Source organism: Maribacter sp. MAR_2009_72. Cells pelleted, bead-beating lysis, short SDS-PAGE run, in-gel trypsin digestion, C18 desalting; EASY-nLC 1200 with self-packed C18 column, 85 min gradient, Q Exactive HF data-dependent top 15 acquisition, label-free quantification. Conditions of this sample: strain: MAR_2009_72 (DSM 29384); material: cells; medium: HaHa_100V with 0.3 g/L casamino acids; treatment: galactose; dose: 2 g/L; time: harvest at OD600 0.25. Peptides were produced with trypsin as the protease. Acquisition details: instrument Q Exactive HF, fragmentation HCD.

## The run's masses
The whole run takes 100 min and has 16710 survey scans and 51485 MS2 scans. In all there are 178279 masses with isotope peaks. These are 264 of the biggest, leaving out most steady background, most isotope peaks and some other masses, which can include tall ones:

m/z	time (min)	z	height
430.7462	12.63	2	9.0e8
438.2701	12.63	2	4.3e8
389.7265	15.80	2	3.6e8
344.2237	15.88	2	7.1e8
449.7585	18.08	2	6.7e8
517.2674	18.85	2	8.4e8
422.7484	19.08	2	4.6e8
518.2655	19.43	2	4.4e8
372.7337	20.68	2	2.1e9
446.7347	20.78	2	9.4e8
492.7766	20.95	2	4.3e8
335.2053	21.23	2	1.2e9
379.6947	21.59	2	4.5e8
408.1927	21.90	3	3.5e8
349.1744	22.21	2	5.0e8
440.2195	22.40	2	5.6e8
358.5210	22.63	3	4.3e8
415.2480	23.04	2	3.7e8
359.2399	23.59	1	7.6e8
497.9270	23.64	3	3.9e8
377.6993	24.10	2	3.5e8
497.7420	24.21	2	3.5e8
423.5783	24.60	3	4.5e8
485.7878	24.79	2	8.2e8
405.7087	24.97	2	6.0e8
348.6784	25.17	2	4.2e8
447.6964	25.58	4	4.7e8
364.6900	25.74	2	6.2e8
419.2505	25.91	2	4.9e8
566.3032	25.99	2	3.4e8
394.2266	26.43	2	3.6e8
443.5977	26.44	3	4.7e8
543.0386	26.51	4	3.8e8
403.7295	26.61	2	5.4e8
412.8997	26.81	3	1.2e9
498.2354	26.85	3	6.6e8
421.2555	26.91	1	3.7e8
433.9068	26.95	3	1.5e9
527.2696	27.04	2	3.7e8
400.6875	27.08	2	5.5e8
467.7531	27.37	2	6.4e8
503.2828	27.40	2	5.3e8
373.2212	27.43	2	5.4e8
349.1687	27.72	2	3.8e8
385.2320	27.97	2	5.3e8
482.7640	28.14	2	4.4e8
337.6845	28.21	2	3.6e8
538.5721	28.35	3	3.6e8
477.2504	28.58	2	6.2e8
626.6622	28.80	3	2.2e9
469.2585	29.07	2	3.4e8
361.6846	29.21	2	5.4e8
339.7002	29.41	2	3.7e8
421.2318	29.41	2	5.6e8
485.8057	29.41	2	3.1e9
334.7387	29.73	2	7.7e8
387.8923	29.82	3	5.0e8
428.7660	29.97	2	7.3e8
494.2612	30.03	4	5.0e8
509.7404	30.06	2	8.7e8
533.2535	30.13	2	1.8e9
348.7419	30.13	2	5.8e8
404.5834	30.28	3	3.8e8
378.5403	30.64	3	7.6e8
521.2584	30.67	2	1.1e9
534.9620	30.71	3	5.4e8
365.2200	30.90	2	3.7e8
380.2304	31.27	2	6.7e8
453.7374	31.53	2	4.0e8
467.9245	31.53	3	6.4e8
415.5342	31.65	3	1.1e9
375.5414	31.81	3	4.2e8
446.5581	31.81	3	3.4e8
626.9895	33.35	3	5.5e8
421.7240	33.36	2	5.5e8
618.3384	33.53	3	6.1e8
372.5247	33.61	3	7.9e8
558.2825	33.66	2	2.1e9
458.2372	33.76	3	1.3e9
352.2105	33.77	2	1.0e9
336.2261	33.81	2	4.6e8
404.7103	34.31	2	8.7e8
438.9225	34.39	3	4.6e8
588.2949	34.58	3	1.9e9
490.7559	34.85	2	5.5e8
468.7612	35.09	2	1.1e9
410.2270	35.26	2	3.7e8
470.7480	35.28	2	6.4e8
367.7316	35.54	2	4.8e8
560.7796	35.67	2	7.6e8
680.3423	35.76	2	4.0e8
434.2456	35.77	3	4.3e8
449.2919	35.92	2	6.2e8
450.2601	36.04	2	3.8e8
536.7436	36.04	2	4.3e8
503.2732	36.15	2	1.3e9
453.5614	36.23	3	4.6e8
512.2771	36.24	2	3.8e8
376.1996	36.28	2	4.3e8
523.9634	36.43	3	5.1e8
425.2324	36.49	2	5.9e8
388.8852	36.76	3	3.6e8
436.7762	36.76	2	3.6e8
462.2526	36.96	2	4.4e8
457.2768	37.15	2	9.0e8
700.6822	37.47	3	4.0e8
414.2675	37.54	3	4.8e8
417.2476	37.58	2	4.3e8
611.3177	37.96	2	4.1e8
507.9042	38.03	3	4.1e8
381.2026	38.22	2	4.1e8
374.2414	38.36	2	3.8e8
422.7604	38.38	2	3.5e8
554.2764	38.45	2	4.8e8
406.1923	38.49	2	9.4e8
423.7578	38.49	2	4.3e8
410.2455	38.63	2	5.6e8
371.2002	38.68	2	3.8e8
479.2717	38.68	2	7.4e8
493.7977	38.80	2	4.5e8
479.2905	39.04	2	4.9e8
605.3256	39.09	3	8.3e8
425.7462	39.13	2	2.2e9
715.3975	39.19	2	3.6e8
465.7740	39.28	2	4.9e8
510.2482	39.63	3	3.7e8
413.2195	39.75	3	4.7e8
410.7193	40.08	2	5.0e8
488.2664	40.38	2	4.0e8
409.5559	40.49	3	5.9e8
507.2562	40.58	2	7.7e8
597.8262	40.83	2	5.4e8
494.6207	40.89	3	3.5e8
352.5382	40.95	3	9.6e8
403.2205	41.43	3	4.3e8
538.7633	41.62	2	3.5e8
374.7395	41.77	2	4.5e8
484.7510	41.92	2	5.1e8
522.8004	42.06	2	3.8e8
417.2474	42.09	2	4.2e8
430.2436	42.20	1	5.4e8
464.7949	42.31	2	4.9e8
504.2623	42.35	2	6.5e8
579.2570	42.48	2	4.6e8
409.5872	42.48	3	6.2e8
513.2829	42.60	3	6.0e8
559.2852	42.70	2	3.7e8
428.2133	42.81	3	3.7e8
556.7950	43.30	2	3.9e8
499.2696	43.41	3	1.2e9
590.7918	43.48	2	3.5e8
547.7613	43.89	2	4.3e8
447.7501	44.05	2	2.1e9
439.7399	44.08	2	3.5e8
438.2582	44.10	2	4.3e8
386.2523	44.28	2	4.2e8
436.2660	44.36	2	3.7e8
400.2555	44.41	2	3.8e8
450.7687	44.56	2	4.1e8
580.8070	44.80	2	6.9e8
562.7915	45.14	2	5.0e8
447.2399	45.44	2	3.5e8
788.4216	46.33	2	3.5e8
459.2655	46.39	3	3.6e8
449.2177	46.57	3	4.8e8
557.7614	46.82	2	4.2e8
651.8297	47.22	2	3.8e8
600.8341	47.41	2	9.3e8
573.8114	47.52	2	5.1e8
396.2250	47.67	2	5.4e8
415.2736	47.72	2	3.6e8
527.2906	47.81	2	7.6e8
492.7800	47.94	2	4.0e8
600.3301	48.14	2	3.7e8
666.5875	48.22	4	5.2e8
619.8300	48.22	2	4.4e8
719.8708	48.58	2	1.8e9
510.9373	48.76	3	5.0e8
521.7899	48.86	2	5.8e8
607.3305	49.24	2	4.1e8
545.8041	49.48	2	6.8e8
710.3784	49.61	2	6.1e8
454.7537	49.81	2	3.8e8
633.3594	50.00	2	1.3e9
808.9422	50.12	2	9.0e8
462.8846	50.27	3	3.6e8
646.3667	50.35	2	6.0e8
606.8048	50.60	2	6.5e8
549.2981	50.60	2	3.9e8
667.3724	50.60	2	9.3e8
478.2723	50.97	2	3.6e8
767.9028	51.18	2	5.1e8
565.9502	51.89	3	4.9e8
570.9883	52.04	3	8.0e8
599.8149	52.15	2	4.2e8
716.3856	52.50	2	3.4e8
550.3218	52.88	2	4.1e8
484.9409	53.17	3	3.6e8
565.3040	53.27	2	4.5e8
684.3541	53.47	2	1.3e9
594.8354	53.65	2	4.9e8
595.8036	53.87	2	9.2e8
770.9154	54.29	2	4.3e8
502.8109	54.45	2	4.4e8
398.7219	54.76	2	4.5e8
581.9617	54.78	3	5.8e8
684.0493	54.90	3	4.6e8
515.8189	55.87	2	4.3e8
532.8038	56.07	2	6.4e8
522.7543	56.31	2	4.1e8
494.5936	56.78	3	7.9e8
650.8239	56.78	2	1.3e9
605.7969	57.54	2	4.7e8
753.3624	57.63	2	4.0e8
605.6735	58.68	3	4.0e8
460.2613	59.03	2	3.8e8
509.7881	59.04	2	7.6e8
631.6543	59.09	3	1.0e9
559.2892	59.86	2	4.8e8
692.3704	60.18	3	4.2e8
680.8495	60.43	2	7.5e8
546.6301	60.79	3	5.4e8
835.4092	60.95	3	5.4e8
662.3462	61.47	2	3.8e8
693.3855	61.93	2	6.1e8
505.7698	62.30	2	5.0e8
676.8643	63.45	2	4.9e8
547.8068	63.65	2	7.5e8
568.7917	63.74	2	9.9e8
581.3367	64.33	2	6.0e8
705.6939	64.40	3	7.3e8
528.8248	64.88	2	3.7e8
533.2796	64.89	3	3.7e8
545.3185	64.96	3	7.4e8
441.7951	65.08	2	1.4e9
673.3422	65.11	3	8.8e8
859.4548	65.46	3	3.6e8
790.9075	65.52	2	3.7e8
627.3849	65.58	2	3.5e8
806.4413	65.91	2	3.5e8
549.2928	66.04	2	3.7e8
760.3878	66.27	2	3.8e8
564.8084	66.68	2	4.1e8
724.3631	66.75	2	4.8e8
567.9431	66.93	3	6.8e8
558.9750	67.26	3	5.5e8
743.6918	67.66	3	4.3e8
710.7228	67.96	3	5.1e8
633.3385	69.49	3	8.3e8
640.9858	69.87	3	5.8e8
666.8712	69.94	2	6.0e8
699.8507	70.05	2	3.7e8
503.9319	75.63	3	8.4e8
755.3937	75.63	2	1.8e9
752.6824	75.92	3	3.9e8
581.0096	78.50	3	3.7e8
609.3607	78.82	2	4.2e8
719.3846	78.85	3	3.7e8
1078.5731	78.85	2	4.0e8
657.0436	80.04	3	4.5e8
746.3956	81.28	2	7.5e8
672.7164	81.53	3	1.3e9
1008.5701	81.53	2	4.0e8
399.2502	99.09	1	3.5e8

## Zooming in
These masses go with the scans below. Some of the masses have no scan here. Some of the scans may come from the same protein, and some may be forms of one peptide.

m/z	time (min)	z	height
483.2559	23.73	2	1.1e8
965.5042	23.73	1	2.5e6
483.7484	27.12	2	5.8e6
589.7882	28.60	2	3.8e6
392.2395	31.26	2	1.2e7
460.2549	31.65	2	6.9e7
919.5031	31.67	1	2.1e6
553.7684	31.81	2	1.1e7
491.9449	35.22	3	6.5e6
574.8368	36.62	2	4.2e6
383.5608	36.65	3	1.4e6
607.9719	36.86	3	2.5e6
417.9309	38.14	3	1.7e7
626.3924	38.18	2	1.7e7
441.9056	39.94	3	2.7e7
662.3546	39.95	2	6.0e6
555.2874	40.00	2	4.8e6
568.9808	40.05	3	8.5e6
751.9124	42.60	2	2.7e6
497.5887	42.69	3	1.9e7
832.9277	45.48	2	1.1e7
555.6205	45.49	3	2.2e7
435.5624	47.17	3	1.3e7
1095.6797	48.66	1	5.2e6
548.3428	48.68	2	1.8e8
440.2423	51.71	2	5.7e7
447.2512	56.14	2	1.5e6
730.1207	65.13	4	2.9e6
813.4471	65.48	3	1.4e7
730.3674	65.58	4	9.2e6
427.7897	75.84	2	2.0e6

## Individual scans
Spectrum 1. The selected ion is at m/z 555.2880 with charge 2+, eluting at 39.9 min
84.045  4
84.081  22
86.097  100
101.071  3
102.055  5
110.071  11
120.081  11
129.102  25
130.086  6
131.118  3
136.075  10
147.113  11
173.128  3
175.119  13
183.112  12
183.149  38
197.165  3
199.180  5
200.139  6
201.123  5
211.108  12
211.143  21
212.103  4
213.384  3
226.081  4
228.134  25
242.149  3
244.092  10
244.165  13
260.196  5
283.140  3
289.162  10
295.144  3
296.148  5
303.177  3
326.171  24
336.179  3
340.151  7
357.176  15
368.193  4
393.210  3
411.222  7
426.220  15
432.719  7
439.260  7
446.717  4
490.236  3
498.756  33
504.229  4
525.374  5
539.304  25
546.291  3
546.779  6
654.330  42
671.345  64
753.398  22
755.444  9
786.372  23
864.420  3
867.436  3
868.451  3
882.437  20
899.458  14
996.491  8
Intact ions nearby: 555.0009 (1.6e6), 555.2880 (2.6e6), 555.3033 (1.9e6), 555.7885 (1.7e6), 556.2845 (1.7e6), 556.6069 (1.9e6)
Peak assignments: {"y1": 175.119, "y2": 289.162, "y3": 426.220, "y4": 539.304, "y5": 654.330, "y6": 753.398, "y7": 882.437, "y8": 996.491, "b2": 228.134, "b3": 357.176, "y7-H2O 2+": 432.719, "y8-NH3 2+": 490.236, "b2-NH3": 211.108, "b3-NH3": 340.151, "a2": 200.139, "p-NH3 2+": 546.779, "int. NE-H2O": 226.081, "int. NE": 244.092, "imm(E-H2O)": 84.045, "imm(L/I)": 86.097, "imm(E)": 102.055, "imm(H)": 110.071}
Possible identities: {"LNEVDLHNR": "99%"}
From: DNA-binding transcriptional regulator of sugar metabolism, DeoR/GlpR family (SAMN05192545_1997, A0ABY0UIZ8, Maribacter dokdonensis)

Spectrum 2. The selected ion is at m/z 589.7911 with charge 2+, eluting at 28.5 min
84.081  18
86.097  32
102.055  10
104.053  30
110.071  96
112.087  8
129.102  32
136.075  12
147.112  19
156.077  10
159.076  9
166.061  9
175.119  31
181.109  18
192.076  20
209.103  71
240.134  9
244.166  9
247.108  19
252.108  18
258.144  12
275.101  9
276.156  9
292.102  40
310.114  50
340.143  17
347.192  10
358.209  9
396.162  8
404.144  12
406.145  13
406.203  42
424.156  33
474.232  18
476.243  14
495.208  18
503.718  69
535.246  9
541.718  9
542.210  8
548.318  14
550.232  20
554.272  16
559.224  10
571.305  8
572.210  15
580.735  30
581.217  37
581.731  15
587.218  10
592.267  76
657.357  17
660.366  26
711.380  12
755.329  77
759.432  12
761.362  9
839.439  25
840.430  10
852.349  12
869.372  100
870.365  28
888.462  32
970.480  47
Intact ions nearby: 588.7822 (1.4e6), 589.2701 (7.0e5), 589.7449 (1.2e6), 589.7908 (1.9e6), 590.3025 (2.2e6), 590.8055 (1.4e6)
Peak assignments: {"y1": 175.119, "y4": 548.318, "y5": 711.380, "y6": 839.439, "y7": 970.480, "y8 2+": 554.272, "b2": 209.103, "b3": 340.143, "a2": 181.109, "imm(L/I)": 86.097, "imm(M)": 104.053, "imm(H)": 110.071, "imm(R-NH3)": 112.087, "imm(Y)": 136.075}
Possible identities: {"AHMQYPIYR": "99%"}

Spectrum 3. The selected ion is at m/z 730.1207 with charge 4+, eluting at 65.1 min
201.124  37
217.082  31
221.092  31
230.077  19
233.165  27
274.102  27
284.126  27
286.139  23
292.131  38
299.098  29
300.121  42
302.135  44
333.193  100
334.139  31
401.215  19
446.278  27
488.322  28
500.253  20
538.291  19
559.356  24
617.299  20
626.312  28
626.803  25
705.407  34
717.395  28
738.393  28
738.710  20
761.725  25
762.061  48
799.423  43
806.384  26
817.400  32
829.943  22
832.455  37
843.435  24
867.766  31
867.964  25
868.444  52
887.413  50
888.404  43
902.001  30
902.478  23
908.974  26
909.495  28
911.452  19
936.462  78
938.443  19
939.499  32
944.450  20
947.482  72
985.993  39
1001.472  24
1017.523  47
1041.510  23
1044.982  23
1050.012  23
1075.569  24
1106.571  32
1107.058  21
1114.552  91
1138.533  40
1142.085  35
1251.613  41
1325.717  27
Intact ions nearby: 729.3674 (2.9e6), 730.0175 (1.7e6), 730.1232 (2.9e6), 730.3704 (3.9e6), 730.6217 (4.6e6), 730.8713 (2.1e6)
Peak assignments: {"y2": 333.193, "y3": 446.278, "y4": 559.356, "y7": 832.455, "y9": 1075.569, "y9 2+": 538.291, "y16 2+": 936.462, "y18 2+": 1050.012, "y19 2+": 1106.571, "y20 2+": 1142.085, "y20 3+": 761.725, "y21 3+": 799.423, "b9": 947.482, "b18 2+": 985.993, "y18-NH3 2+": 1041.510, "b3-H2O": 300.121, "b6-H2O": 617.299, "int. SEG": 274.102, "int. EGF": 334.139, "y20 3+ isotope": 762.061}
Possible identities: {"TSEGFIALQVHSISDEQKDGTDIIWK": "90%"}

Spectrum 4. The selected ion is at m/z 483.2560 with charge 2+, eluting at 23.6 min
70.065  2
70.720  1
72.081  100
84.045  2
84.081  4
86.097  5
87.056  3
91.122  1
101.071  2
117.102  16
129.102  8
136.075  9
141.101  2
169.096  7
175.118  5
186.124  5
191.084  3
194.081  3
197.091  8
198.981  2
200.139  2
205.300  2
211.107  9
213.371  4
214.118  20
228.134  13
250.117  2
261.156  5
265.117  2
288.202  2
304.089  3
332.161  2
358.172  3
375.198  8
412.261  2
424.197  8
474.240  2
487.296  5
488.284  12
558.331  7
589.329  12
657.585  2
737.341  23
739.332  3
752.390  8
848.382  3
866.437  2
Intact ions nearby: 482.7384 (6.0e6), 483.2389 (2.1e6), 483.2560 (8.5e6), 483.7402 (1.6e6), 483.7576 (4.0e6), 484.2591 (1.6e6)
Peak assignments: {"y2": 261.156, "y3": 375.198, "y4": 488.284, "y5": 589.329, "y6": 752.390, "y7": 866.437, "b2": 214.118, "y1-H2O": 129.102, "y3-NH3": 358.172, "b2-NH3": 197.091, "a2": 186.124, "int. LN-CO": 200.139, "int. LN": 228.134, "int. YT": 265.117, "imm(V)": 72.081, "imm(K-NH3)": 84.081, "imm(L/I)": 86.097, "imm(N)": 87.056, "imm(Y)": 136.075}
Possible identities: {"VNYTLNNK": "99%"}

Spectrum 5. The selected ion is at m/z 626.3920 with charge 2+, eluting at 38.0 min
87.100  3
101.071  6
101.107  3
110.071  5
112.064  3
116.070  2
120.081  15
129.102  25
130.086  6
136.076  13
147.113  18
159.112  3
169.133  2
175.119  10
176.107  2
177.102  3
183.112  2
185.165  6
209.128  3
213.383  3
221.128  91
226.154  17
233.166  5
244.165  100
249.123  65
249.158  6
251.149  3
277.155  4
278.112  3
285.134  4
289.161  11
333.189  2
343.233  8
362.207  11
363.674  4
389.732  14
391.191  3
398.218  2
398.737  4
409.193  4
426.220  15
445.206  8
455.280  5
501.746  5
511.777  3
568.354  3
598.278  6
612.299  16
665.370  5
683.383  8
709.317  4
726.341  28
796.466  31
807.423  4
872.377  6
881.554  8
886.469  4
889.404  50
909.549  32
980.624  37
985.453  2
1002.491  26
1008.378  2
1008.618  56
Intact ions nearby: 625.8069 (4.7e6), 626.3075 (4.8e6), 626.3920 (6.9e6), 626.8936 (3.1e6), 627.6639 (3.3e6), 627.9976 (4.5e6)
Peak assignments: {"y1": 147.113, "y2": 244.165, "y3": 343.233, "b6": 683.383, "b7": 796.466, "b7 2+": 398.737, "b8": 909.549, "b8 2+": 455.280, "b9": 1008.618, "y1-H2O": 129.102, "y1-NH3": 130.086, "y2-H2O": 226.154, "b6-H2O": 665.370, "b6-H2O 2+": 333.189, "b7-H2O 2+": 389.732, "a8": 881.554, "a9": 980.624, "imm(K)": 101.107}
Possible identities: {"RTNIPTLIVPK": "98%"}
From: Nucleotide-binding universal stress protein, UspA family (SAMN05192540_1012, A0A1H4KMU6, Maribacter dokdonensis)
Further peaks fit a co-eluting peptide: TFIYNWHNR/2 at m/z 625.81, with y1 175.119, b2 249.123, y2 289.161, b3 362.207, y3 426.220, y4 612.299, y5 726.341, y6 889.404, y7 1002.491

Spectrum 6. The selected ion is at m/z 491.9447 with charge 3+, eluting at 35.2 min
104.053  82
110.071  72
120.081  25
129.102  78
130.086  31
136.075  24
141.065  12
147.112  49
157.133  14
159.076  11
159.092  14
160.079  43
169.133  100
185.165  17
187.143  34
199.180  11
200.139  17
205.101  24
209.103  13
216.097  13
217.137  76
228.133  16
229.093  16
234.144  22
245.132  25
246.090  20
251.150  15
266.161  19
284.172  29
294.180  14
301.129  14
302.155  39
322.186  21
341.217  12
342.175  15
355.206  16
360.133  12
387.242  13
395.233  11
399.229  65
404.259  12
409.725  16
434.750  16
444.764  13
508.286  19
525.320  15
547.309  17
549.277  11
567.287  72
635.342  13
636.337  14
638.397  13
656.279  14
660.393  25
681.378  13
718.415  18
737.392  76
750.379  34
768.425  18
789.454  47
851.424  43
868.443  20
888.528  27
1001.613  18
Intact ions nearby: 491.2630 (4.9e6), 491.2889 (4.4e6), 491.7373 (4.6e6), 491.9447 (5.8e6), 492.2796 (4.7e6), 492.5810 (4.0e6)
Peak assignments: {"y3": 404.259, "y6": 718.415, "y7": 789.454, "y7 2+": 395.233, "y8": 888.528, "y8 2+": 444.764, "y9": 1001.613, "b2": 246.090, "b3": 360.133, "imm(M)": 104.053}
Possible identities: {"MNNILVATNVTKR": "99%"}

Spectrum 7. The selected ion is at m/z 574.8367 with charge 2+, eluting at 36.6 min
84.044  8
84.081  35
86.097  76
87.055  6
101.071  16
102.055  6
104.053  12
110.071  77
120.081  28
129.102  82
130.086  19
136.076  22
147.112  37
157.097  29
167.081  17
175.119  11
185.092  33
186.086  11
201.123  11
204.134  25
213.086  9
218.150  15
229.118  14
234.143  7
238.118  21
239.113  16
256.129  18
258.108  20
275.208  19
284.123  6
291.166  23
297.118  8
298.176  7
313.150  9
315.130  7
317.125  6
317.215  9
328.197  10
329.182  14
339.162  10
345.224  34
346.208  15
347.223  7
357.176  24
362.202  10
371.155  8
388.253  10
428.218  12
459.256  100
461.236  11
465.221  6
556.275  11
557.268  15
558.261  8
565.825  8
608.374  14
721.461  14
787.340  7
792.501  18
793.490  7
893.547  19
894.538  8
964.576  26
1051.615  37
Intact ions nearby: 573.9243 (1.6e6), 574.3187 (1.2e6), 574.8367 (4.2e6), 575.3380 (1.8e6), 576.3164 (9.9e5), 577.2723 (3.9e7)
Peak assignments: {"y1": 147.112, "y2": 275.208, "y5": 608.374, "y6": 721.461, "y7": 792.501, "y8": 893.547, "y9": 964.576, "y10": 1051.615, "b2": 185.092, "b3": 256.129, "b4": 357.176, "b5": 428.218, "y1-H2O": 129.102, "y1-NH3": 130.086, "b2-H2O": 167.081, "b3-H2O": 238.118, "b4-H2O": 339.162, "a2": 157.097, "a4": 329.182, "p-H2O 2+": 565.825, "imm(K-NH3)": 84.081, "imm(L/I)": 86.097, "imm(F)": 120.081}
Possible identities: {"PSATALSFVKK": "99%"}
From: Uncharacterized protein (SAMN05192540_2760, A0A1H4R4H2, Maribacter dokdonensis)

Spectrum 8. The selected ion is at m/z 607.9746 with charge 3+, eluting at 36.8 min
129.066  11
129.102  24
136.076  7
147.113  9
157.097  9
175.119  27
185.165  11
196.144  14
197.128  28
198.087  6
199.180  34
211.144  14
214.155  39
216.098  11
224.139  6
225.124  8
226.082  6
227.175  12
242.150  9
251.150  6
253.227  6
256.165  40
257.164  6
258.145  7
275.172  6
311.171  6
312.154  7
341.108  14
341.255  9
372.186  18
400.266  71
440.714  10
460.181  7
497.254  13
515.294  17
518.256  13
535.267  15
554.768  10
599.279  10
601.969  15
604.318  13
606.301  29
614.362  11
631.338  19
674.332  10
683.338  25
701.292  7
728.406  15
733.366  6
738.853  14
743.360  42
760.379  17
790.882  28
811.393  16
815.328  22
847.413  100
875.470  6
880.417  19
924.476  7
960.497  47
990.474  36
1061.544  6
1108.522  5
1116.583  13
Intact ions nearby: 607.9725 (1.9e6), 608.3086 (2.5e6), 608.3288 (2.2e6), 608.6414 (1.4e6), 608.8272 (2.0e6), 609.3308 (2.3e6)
Peak assignments: {"y1": 175.119, "y5": 535.267, "y6": 606.301, "y7": 743.360, "y7 2+": 372.186, "y8": 880.417, "y8 2+": 440.714, "y9 2+": 497.254, "y10": 1108.522, "y10 2+": 554.768, "y13 2+": 683.338, "y15 2+": 790.882, "b2": 242.150, "y13-H2O 2+": 674.332, "y14-NH3 2+": 738.853, "b2-H2O": 224.139, "b2-NH3": 225.124, "b3-H2O": 311.171, "b3-NH3": 312.154, "b8-H2O": 811.393, "b9-H2O": 924.476, "b10-H2O": 1061.544, "a2": 214.155, "p-H2O 3+": 601.969, "int. AG": 129.066, "int. SQ-H2O": 198.087, "int. SQ": 216.098, "int. IH": 251.150, "int. GTV": 258.145}
Possible identities: {"QISQGTVDIHHAGTAMR": "99%"}

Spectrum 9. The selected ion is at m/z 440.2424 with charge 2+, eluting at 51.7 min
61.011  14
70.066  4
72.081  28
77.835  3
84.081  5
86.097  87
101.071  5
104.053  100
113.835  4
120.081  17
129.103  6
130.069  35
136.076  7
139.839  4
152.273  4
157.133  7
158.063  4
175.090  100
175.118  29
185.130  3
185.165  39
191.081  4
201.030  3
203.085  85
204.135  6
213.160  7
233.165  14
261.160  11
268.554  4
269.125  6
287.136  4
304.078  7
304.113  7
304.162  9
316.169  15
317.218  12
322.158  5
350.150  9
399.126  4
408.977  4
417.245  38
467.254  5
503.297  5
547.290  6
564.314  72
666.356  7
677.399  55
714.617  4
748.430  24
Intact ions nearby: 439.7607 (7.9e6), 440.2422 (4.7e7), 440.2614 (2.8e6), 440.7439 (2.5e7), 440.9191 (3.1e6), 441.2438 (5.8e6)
Peak assignments: {"y1": 175.118, "y2": 304.162, "y3": 417.245, "y4": 564.314, "y5": 677.399, "y6": 748.430, "b2": 203.085, "b3": 316.169, "y2-NH3": 287.136, "y4-NH3": 547.290, "a2": 175.090, "int. AL-CO": 157.133, "int. AL": 185.130, "int. LF-CO": 233.165, "int. LF": 261.160, "imm(L/I)": 86.097, "imm(M)": 104.053, "imm(F)": 120.081}
Possible identities: {"MALFLER": "99%"}
From: Uncharacterized protein (SAMN05192540_2760, A0A1H4R4H2, Maribacter dokdonensis)

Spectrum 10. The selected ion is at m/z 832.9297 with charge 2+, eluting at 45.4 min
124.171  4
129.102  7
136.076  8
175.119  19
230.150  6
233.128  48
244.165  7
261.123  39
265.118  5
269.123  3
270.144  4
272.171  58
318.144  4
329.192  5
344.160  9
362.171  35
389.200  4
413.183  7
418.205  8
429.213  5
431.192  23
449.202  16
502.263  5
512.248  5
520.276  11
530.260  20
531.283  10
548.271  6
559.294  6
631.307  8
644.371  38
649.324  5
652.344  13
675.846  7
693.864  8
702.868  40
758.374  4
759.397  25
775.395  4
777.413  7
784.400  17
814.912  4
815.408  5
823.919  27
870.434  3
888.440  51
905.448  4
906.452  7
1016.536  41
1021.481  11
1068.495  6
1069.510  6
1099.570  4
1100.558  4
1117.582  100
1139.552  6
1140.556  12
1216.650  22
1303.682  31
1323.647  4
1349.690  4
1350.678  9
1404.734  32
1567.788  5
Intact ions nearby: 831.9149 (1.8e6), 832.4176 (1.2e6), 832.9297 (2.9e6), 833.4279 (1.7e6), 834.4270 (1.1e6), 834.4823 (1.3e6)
Peak assignments: {"y1": 175.119, "y3": 418.205, "y4": 531.283, "y5": 644.371, "y6": 759.397, "y7": 888.440, "y8": 1016.536, "y9": 1117.582, "y9 2+": 559.294, "y10": 1216.650, "y11": 1303.682, "y11 2+": 652.344, "y12": 1404.734, "y12 2+": 702.868, "y13": 1567.788, "y13 2+": 784.400, "b2": 261.123, "b3": 362.171, "b4": 449.202, "b5": 548.271, "b6": 649.324, "b7": 777.413, "b8": 906.452, "b9": 1021.481, "y7-H2O": 870.434, "y9-H2O": 1099.570, "y9-NH3": 1100.558, "y12-H2O 2+": 693.864, "y13-H2O 2+": 775.395, "b3-H2O": 344.160, "b4-H2O": 431.192, "b5-H2O": 530.260, "b6-H2O": 631.307, "a2": 233.128, "a5": 520.276, "p-H2O 2+": 823.919, "int. TK": 230.150, "int. YT": 265.118, "int. TSVT": 389.200, "imm(Y)": 136.076}
Possible identities: {"PYTSVTKEDILNER": "99%"}

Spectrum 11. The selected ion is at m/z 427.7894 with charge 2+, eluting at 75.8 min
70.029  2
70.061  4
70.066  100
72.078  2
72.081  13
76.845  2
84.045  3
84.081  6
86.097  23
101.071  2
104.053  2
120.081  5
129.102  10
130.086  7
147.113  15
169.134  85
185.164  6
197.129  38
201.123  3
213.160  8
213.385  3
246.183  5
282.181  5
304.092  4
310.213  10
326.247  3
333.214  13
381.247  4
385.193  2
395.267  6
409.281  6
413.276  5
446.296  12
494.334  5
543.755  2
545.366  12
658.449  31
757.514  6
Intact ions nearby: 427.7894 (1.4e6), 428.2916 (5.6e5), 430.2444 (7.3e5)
Peak assignments: {"y1": 147.113, "y2": 246.183, "y3": 333.214, "y4": 446.296, "y5": 545.366, "y6": 658.449, "y7": 757.514, "b2": 197.129, "b3": 310.213, "b4": 409.281, "y1-H2O": 129.102, "y1-NH3": 130.086, "a2": 169.134, "int. VL-CO": 185.164, "int. LS": 201.123, "int. VL": 213.160, "int. LVL": 326.247, "int. LVLS": 413.276, "imm(P)": 70.066, "imm(V)": 72.081, "imm(K-NH3)": 84.081, "imm(L/I)": 86.097}
Possible identities: {"PVLVLSVK": "99%"}
From: Nucleotide-binding universal stress protein, UspA family (SAMN05192540_1012, A0A1H4KMU6, Maribacter dokdonensis)

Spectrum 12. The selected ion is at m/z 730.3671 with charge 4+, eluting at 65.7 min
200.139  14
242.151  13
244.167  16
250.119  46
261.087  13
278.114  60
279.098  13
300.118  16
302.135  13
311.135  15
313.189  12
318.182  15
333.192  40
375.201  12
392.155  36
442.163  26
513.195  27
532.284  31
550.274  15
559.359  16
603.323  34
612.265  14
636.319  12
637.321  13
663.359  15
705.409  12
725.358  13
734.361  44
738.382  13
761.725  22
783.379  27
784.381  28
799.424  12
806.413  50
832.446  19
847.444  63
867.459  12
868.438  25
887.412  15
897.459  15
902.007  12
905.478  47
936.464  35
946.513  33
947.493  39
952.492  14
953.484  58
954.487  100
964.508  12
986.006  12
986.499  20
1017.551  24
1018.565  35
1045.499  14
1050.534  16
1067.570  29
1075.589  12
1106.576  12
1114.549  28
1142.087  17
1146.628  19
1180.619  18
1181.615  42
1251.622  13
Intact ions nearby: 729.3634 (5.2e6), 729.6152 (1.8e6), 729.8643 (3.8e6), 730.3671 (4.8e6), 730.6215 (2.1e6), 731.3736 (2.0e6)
Peak assignments: {"y2": 333.192, "y4": 559.359, "y7": 832.446, "y9": 1075.589, "y16 2+": 936.464, "y19 2+": 1106.576, "y20 2+": 1142.087, "y20 3+": 761.725, "y21 3+": 799.424, "y23 3+": 867.459, "b9": 947.493, "b18 2+": 986.006, "b3-H2O": 300.118, "b15-H2O 2+": 784.381, "b18 2+ isotope": 986.499}
Possible identities: {"TSEGFIALQVHSISDEQKDGTDIIWK at M+1": "80%", "TSEGFIALQ[+0.9840]VHSISDEQKDGTDIIWK": "5%"}

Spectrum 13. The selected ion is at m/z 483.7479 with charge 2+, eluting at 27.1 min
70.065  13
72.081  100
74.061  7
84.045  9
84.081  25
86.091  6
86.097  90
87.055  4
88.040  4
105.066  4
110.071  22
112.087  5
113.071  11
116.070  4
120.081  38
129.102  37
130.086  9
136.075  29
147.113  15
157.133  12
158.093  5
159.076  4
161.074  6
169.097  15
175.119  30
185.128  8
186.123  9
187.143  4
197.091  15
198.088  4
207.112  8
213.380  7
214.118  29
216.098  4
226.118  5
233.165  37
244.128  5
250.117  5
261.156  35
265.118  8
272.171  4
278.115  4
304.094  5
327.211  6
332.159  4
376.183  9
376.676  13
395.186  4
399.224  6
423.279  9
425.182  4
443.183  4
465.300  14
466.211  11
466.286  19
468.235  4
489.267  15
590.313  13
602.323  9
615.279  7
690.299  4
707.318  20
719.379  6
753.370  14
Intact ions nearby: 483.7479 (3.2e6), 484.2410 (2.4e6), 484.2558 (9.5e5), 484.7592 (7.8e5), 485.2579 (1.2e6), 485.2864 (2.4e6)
Compared with scan 4, this peptide measures about 0.98 Da heavier. Shared peaks include that scan's b2 and y2. Shifted by that mass: scan 4's y3 to 376.183, y4 to 489.267, y5 to 590.313, y6 to 753.370.
Peak assignments: {"y1": 147.113, "y2": 261.156, "y3": 376.183, "y4": 489.267, "y5": 590.313, "y6": 753.370, "b2": 214.118, "y1-H2O": 129.102, "y1-NH3": 130.086, "y2-NH3": 244.128, "b2-NH3": 197.091, "a2": 186.123, "int. NY-CO": 250.117, "int. YT": 265.118, "int. NY": 278.115, "imm(V)": 72.081, "imm(T)": 74.061, "imm(K-NH3)": 84.081, "imm(L/I)": 86.097, "imm(N)": 87.055, "imm(Y)": 136.075}
Possible identities: {"VNYTLN[+0.9840]NK": "95%"}

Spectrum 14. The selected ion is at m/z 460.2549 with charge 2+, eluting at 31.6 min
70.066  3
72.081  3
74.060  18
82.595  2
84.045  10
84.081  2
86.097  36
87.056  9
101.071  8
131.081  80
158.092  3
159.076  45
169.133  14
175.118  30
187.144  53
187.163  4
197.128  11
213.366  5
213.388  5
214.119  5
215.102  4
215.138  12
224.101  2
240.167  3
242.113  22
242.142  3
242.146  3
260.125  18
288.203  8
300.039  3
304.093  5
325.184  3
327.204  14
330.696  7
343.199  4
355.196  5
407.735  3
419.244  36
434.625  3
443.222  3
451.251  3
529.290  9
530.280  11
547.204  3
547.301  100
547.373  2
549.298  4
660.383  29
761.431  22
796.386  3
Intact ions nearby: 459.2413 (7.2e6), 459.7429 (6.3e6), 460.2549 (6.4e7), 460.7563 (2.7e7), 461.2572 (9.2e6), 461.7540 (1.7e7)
Peak assignments: {"y1": 175.118, "y2": 288.203, "y3": 419.244, "y4": 547.301, "y5": 660.383, "y5 2+": 330.696, "y6": 761.431, "b2": 159.076, "b3": 260.125, "y1-NH3": 158.092, "y4-H2O": 529.290, "y7-H2O 2+": 407.735, "b3-H2O": 242.113, "b4-H2O": 355.196, "a2": 131.081, "p-H2O 2+": 451.251, "int. TI-CO": 187.144, "int. TI-H2O": 197.128, "int. TI": 215.138, "int. TIQ-H2O": 325.184, "int. TIQ": 343.199, "imm(T)": 74.060, "imm(Q-NH3)": 84.045, "imm(L/I)": 86.097, "imm(Q)": 101.071}
Possible identities: {"SATIQMIR": "99%"}
From: Uncharacterized protein (SAMN05192540_2760, A0A1H4R4H2, Maribacter dokdonensis)

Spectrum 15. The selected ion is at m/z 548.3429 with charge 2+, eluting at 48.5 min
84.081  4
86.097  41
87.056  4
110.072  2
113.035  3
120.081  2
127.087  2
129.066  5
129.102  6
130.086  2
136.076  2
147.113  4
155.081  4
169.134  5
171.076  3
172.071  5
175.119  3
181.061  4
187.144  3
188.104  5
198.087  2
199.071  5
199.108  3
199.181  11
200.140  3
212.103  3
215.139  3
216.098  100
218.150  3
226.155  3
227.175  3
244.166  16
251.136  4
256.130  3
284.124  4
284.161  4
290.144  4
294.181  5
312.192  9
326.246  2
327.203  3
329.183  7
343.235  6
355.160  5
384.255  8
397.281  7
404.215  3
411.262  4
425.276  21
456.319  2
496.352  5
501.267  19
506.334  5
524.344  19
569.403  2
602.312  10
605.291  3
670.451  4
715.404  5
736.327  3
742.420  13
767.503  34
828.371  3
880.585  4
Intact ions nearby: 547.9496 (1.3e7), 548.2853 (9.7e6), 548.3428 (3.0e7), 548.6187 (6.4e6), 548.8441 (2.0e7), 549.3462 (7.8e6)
Compared with scan 5, the neutral mass is about 156.10 Da lighter. Recurring here: that scan's y1, y2 and y3.
Peak assignments: {"y1": 147.113, "y2": 244.166, "y3": 343.235, "y4": 456.319, "y5": 569.403, "y6": 670.451, "y7": 767.503, "y7 2+": 384.255, "y8": 880.585, "b2": 216.098, "b3": 329.183, "y1-H2O": 129.102, "y1-NH3": 130.086, "y2-H2O": 226.155, "b2-H2O": 198.087, "b2-NH3": 199.071, "a2": 188.104, "int. TL-CO": 187.144, "int. PT": 199.108, "int. LI-CO": 199.181, "int. TL": 215.139, "int. LI": 227.175, "int. IPT-H2O": 294.181, "int. IPT": 312.192, "int. LIV": 326.246, "int. IPTL": 425.276, "int. PTLIV": 524.344, "imm(K-NH3)": 84.081, "imm(L/I)": 86.097, "imm(N)": 87.056}
Possible identities: {"TNIPTLIVPK": "99%"}
From: Nucleotide-binding universal stress protein, UspA family (SAMN05192540_1012, A0A1H4KMU6, Maribacter dokdonensis)

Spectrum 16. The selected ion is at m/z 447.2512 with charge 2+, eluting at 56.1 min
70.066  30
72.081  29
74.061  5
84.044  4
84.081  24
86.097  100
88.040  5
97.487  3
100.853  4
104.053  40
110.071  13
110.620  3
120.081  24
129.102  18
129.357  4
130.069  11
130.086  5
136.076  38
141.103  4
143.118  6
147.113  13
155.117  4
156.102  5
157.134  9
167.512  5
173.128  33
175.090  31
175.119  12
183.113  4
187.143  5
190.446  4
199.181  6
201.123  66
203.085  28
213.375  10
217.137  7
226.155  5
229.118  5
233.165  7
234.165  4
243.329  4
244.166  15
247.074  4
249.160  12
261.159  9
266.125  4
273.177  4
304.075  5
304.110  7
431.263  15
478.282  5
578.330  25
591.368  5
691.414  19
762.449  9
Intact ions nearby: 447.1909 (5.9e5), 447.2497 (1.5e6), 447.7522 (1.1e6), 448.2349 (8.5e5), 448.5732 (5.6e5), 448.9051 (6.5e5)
Against scan 9, this peptide measures about 14.02 Da heavier. Shared peaks include that scan's b2 and y1. Moved by the same mass: scan 9's y3 to 431.263, y4 to 578.330, y5 to 691.414, y6 to 762.449.
Peak assignments: {"y1": 175.119, "y3": 431.263, "y4": 578.330, "y5": 691.414, "y6": 762.449, "b2": 203.085, "a2": 175.090, "imm(L/I)": 86.097, "imm(M)": 104.053, "imm(F)": 120.081}
Possible identities: {"MALFLE[+14.0157]R": "90%"}
From: Uncharacterized protein (SAMN05192540_2760, A0A1H4R4H2, Maribacter dokdonensis)

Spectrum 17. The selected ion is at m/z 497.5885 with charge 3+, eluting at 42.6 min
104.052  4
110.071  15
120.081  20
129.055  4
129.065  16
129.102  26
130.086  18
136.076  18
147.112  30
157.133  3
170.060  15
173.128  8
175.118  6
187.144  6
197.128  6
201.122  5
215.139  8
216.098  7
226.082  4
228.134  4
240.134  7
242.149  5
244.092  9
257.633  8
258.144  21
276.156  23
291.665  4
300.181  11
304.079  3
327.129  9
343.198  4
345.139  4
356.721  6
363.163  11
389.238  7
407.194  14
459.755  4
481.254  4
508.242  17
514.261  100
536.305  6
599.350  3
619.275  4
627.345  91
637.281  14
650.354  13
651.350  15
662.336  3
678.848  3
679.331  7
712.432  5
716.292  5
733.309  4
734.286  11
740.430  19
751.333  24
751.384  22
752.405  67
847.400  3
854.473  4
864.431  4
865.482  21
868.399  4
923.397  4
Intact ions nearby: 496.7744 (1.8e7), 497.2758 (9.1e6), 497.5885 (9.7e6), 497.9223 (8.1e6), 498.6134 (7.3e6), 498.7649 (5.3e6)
Peak assignments: {"y1": 147.112, "y2": 276.156, "y3": 407.194, "y4": 508.242, "y5": 637.281, "y6": 751.333, "b4": 514.261, "b4 2+": 257.633, "b5": 627.345, "b6": 740.430, "b7": 854.473, "y1-H2O": 129.102, "y1-NH3": 130.086, "y2-H2O": 258.144, "y5-H2O": 619.275, "y6-H2O": 733.309, "a5": 599.350, "a6": 712.432, "int. NE-CO": 216.098, "int. NE-H2O": 226.082, "int. LN": 228.134, "int. NE": 244.092, "int. NET-H2O": 327.129, "int. NET": 345.139, "imm(M)": 104.052}
Possible identities: {"LREDILNETMEK": "99%"}
From: a variant or close relative of Uncharacterized protein (SAMN05192540_2760, A0A1H4R4H2, Maribacter dokdonensis)
Further peaks fit a co-eluting peptide: GAITNFIEK/2 at m/z 496.77, with b2 129.065, b3 242.149, b4 343.198, y3 389.238, y4 536.305, y5 650.354

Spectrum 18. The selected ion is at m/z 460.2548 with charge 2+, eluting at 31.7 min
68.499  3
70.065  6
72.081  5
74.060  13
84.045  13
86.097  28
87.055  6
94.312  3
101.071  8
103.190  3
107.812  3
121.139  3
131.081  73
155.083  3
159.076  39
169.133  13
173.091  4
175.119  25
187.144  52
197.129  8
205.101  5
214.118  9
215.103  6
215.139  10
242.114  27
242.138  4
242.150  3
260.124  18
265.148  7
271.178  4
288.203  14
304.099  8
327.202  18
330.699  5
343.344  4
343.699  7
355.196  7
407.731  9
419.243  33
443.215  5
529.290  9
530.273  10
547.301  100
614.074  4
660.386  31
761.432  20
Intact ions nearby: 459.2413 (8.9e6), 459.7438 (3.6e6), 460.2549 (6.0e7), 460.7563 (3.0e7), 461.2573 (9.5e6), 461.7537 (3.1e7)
Same precursor as scan 14 and at about the same time. Shared peaks include scan 14's b3, y1, y2, y3, y4, y5, y5 2+ and y6.
Peak assignments: {"y1": 175.119, "y2": 288.203, "y3": 419.243, "y4": 547.301, "y5": 660.386, "y5 2+": 330.699, "y6": 761.432, "b2": 159.076, "b3": 260.124, "y2-NH3": 271.178, "y4-H2O": 529.290, "y4-NH3": 530.273, "y7-H2O 2+": 407.731, "b3-H2O": 242.114, "b4-H2O": 355.196, "a2": 131.081, "int. AT-H2O": 155.083, "int. AT": 173.091, "int. TI-CO": 187.144, "int. TI-H2O": 197.129, "int. TI": 215.139, "int. IQ": 242.150, "imm(T)": 74.060, "imm(Q-NH3)": 84.045, "imm(L/I)": 86.097, "imm(Q)": 101.071}
Possible identities: {"SATIQMIR": "99%"}
From: Uncharacterized protein (SAMN05192540_2760, A0A1H4R4H2, Maribacter dokdonensis)

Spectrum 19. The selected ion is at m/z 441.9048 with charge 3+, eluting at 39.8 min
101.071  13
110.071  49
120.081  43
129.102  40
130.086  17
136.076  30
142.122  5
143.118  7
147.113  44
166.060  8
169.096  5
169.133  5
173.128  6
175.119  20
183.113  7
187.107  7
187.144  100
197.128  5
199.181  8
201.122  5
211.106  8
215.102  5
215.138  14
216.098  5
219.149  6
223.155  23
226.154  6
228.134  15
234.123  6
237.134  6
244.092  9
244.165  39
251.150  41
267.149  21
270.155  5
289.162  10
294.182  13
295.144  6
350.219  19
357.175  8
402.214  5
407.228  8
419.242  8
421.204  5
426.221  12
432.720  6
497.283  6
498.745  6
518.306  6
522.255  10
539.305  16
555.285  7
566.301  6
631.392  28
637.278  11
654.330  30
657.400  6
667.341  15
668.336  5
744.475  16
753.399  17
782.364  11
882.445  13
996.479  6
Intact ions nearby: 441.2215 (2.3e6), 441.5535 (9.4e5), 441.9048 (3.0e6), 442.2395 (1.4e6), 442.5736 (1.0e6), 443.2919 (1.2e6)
Against scan 1, the neutral mass is about 214.13 Da heavier. Shared peaks include scan 1's y1, y2, y3, y4, y5, y6, y7 and y8.
Peak assignments: {"y1": 175.119, "y2": 289.162, "y3": 426.221, "y4": 539.305, "y4 2+": 270.155, "y5": 654.330, "y6": 753.399, "y7": 882.445, "y8": 996.479, "y8 2+": 498.745, "y9 2+": 555.285, "b2": 215.138, "y7-H2O 2+": 432.720, "b2-H2O": 197.128, "a2": 187.144, "int. LNE": 357.175, "imm(H)": 110.071}
Possible identities: {"TILNEVDLHNR": "99%"}
From: DNA-binding transcriptional regulator of sugar metabolism, DeoR/GlpR family (SAMN05192545_1997, A0ABY0UIZ8, Maribacter dokdonensis)

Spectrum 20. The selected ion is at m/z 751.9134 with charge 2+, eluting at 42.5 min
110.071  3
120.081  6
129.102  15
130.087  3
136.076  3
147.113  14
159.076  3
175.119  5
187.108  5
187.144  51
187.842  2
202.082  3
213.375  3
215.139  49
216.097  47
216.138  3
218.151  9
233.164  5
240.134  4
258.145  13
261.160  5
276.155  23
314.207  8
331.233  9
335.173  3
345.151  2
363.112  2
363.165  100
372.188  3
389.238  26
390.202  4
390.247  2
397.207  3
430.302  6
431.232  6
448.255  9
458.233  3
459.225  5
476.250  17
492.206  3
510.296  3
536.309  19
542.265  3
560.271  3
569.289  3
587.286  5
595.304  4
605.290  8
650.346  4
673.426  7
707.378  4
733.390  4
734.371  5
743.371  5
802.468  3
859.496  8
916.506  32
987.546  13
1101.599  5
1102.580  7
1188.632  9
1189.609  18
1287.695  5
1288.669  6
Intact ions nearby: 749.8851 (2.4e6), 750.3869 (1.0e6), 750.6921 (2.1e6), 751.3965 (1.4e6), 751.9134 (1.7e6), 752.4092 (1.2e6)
Peak assignments: none made
Possible identities: no reliable match
Part of the spectrum fits: TIVSNAGGEGSVVIAK/2 at m/z 751.41, with y1 147.113, b2 215.139, y2 218.151, b3 314.207, y3 331.233, y4 430.302, y7 673.426, y8 802.468, y10 916.506, y11 987.546, y14 1287.695

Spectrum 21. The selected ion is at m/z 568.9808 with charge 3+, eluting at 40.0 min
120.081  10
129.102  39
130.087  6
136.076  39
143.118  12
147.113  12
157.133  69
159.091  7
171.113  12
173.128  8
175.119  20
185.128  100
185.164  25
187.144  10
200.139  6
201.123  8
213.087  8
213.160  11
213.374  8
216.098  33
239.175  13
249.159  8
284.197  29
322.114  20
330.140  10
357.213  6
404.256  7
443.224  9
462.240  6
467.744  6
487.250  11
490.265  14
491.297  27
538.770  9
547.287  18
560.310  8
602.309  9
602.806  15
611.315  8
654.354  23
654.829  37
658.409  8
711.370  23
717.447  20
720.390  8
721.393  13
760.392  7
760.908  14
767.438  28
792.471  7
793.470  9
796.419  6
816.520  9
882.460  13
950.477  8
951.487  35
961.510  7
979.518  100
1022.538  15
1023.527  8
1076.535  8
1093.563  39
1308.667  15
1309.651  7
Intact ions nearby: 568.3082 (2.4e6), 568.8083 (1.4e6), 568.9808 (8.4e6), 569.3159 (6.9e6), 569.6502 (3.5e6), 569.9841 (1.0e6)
Peak assignments: {"y1": 175.119, "y3": 404.256, "y4": 491.297, "y5": 654.354, "y6": 767.438, "y7": 882.460, "y8": 979.518, "y8 2+": 490.265, "y9": 1093.563, "y9 2+": 547.287, "y10 2+": 611.315, "y11": 1308.667, "y11 2+": 654.829, "y12 2+": 711.370, "y13 2+": 760.908, "y14 2+": 796.419, "b2": 185.128, "b3": 284.197, "y8-H2O": 961.510, "y9-NH3": 1076.535, "y9-NH3 2+": 538.770, "y10-H2O 2+": 602.309, "y10-NH3 2+": 602.806, "a2": 157.133, "int. AV-CO": 143.118, "int. AV": 171.113, "int. LS-CO": 173.128, "int. VL-CO": 185.164, "int. LS": 201.123, "int. PN[+0.9840]": 213.087, "int. VL": 213.160, "int. SQ": 216.098, "int. SQN": 330.140, "int. LSQN": 443.224, "imm(Y)": 136.076}
Possible identities: {"IAVLSQNPN[+0.9840]LYSTKR": "99%"}

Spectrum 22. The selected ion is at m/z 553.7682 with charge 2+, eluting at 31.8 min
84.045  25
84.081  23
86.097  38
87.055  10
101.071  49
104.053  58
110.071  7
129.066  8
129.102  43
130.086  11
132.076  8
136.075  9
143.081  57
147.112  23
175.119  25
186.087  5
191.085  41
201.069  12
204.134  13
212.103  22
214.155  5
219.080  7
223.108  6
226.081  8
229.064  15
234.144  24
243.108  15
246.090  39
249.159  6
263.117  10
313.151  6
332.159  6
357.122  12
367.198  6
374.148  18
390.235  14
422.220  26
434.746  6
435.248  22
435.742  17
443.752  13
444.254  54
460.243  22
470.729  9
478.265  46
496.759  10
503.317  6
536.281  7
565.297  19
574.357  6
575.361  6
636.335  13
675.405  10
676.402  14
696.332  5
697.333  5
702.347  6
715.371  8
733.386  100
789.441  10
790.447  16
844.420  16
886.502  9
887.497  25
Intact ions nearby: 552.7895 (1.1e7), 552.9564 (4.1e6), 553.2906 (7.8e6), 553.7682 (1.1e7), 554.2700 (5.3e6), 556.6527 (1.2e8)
Peak assignments: {"y1": 147.112, "y2": 234.144, "y4": 478.265, "y5": 565.297, "y6": 636.335, "y7": 733.386, "y7 2+": 367.198, "b2": 246.090, "b3": 374.148, "y1-H2O": 129.102, "y1-NH3": 130.086, "y7-H2O": 715.371, "y8-NH3": 844.420, "y8-H2O 2+": 422.220, "b2-NH3": 229.064, "b3-NH3": 357.122, "int. SPF": 332.159, "imm(Q-NH3)": 84.045, "imm(K-NH3)": 84.081, "imm(N)": 87.055, "imm(Q)": 101.071, "imm(M)": 104.053}
Possible identities: {"MNQPASPFSK": "99%"}
Further peaks fit a co-eluting peptide: SMPNTAISVGK/2 at m/z 552.79, with y2 204.134, b2 219.080, y4 390.235, y5 503.317, y6 574.357, y7 675.405, y8 789.441, y9 886.502

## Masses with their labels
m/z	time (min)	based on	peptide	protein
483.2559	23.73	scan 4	VNYTLNNK	-
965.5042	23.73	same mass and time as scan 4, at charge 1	VNYTLNNK	-
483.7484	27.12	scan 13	VNYTLN[+0.9840]NK	-
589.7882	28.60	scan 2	AHMQYPIYR	-
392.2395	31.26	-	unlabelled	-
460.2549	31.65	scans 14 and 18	SATIQMIR	Uncharacterized protein (A0A1H4R4H2)
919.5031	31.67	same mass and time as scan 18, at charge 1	SATIQMIR	Uncharacterized protein (A0A1H4R4H2)
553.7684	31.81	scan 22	MNQPASPFSK	-
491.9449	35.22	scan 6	MNNILVATNVTKR	-
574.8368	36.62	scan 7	PSATALSFVKK	Uncharacterized protein (A0A1H4R4H2)
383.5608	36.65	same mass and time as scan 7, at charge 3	PSATALSFVKK	Uncharacterized protein (A0A1H4R4H2)
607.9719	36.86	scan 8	QISQGTVDIHHAGTAMR	-
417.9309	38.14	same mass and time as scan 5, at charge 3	RTNIPTLIVPK	Nucleotide-binding universal stress protein, UspA family (A0A1H4KMU6)
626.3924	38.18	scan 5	RTNIPTLIVPK	Nucleotide-binding universal stress protein, UspA family (A0A1H4KMU6)
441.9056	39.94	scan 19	TILNEVDLHNR	DNA-binding transcriptional regulator of sugar metabolism, DeoR/GlpR family (A0ABY0UIZ8)
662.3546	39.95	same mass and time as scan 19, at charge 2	TILNEVDLHNR	DNA-binding transcriptional regulator of sugar metabolism, DeoR/GlpR family (A0ABY0UIZ8)
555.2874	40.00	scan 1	LNEVDLHNR	DNA-binding transcriptional regulator of sugar metabolism, DeoR/GlpR family (A0ABY0UIZ8)
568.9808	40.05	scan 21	IAVLSQNPN[+0.9840]LYSTKR	-
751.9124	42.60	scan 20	unlabelled	-
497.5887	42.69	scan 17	LREDILNETMEK	a variant or close relative of Uncharacterized protein (A0A1H4R4H2)
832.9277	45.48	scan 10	PYTSVTKEDILNER	-
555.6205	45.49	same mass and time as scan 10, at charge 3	PYTSVTKEDILNER	-
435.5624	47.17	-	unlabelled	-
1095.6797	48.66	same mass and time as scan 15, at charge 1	TNIPTLIVPK	Nucleotide-binding universal stress protein, UspA family (A0A1H4KMU6)
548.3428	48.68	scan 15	TNIPTLIVPK	Nucleotide-binding universal stress protein, UspA family (A0A1H4KMU6)
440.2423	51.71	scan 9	MALFLER	Uncharacterized protein (A0A1H4R4H2)
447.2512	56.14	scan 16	MALFLE[+14.0157]R	Uncharacterized protein (A0A1H4R4H2)
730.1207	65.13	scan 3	TSEGFIALQVHSISDEQKDGTDIIWK	-
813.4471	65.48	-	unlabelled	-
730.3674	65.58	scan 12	TSEGFIALQVHSISDEQKDGTDIIWK at M+1 (uncertain)	-
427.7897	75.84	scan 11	PVLVLSVK	Nucleotide-binding universal stress protein, UspA family (A0A1H4KMU6)

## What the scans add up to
- Scans 1 and 19: 2 peptides of DNA-binding transcriptional regulator of sugar metabolism, DeoR/GlpR family (SAMN05192545_1997, A0ABY0UIZ8, Maribacter dokdonensis). These scans cover residues 9-19 of its 249 residues.
- Scans 5, 11 and 15: 3 peptides of Nucleotide-binding universal stress protein, UspA family (SAMN05192540_1012, A0A1H4KMU6, Maribacter dokdonensis). These scans cover residues 126-136 and 256-263 of its 265 residues.
- Scans 7, 9, 14, 16, 17 and 18: 4 peptides of Uncharacterized protein (SAMN05192540_2760, A0A1H4R4H2, Maribacter dokdonensis) or of its close relatives.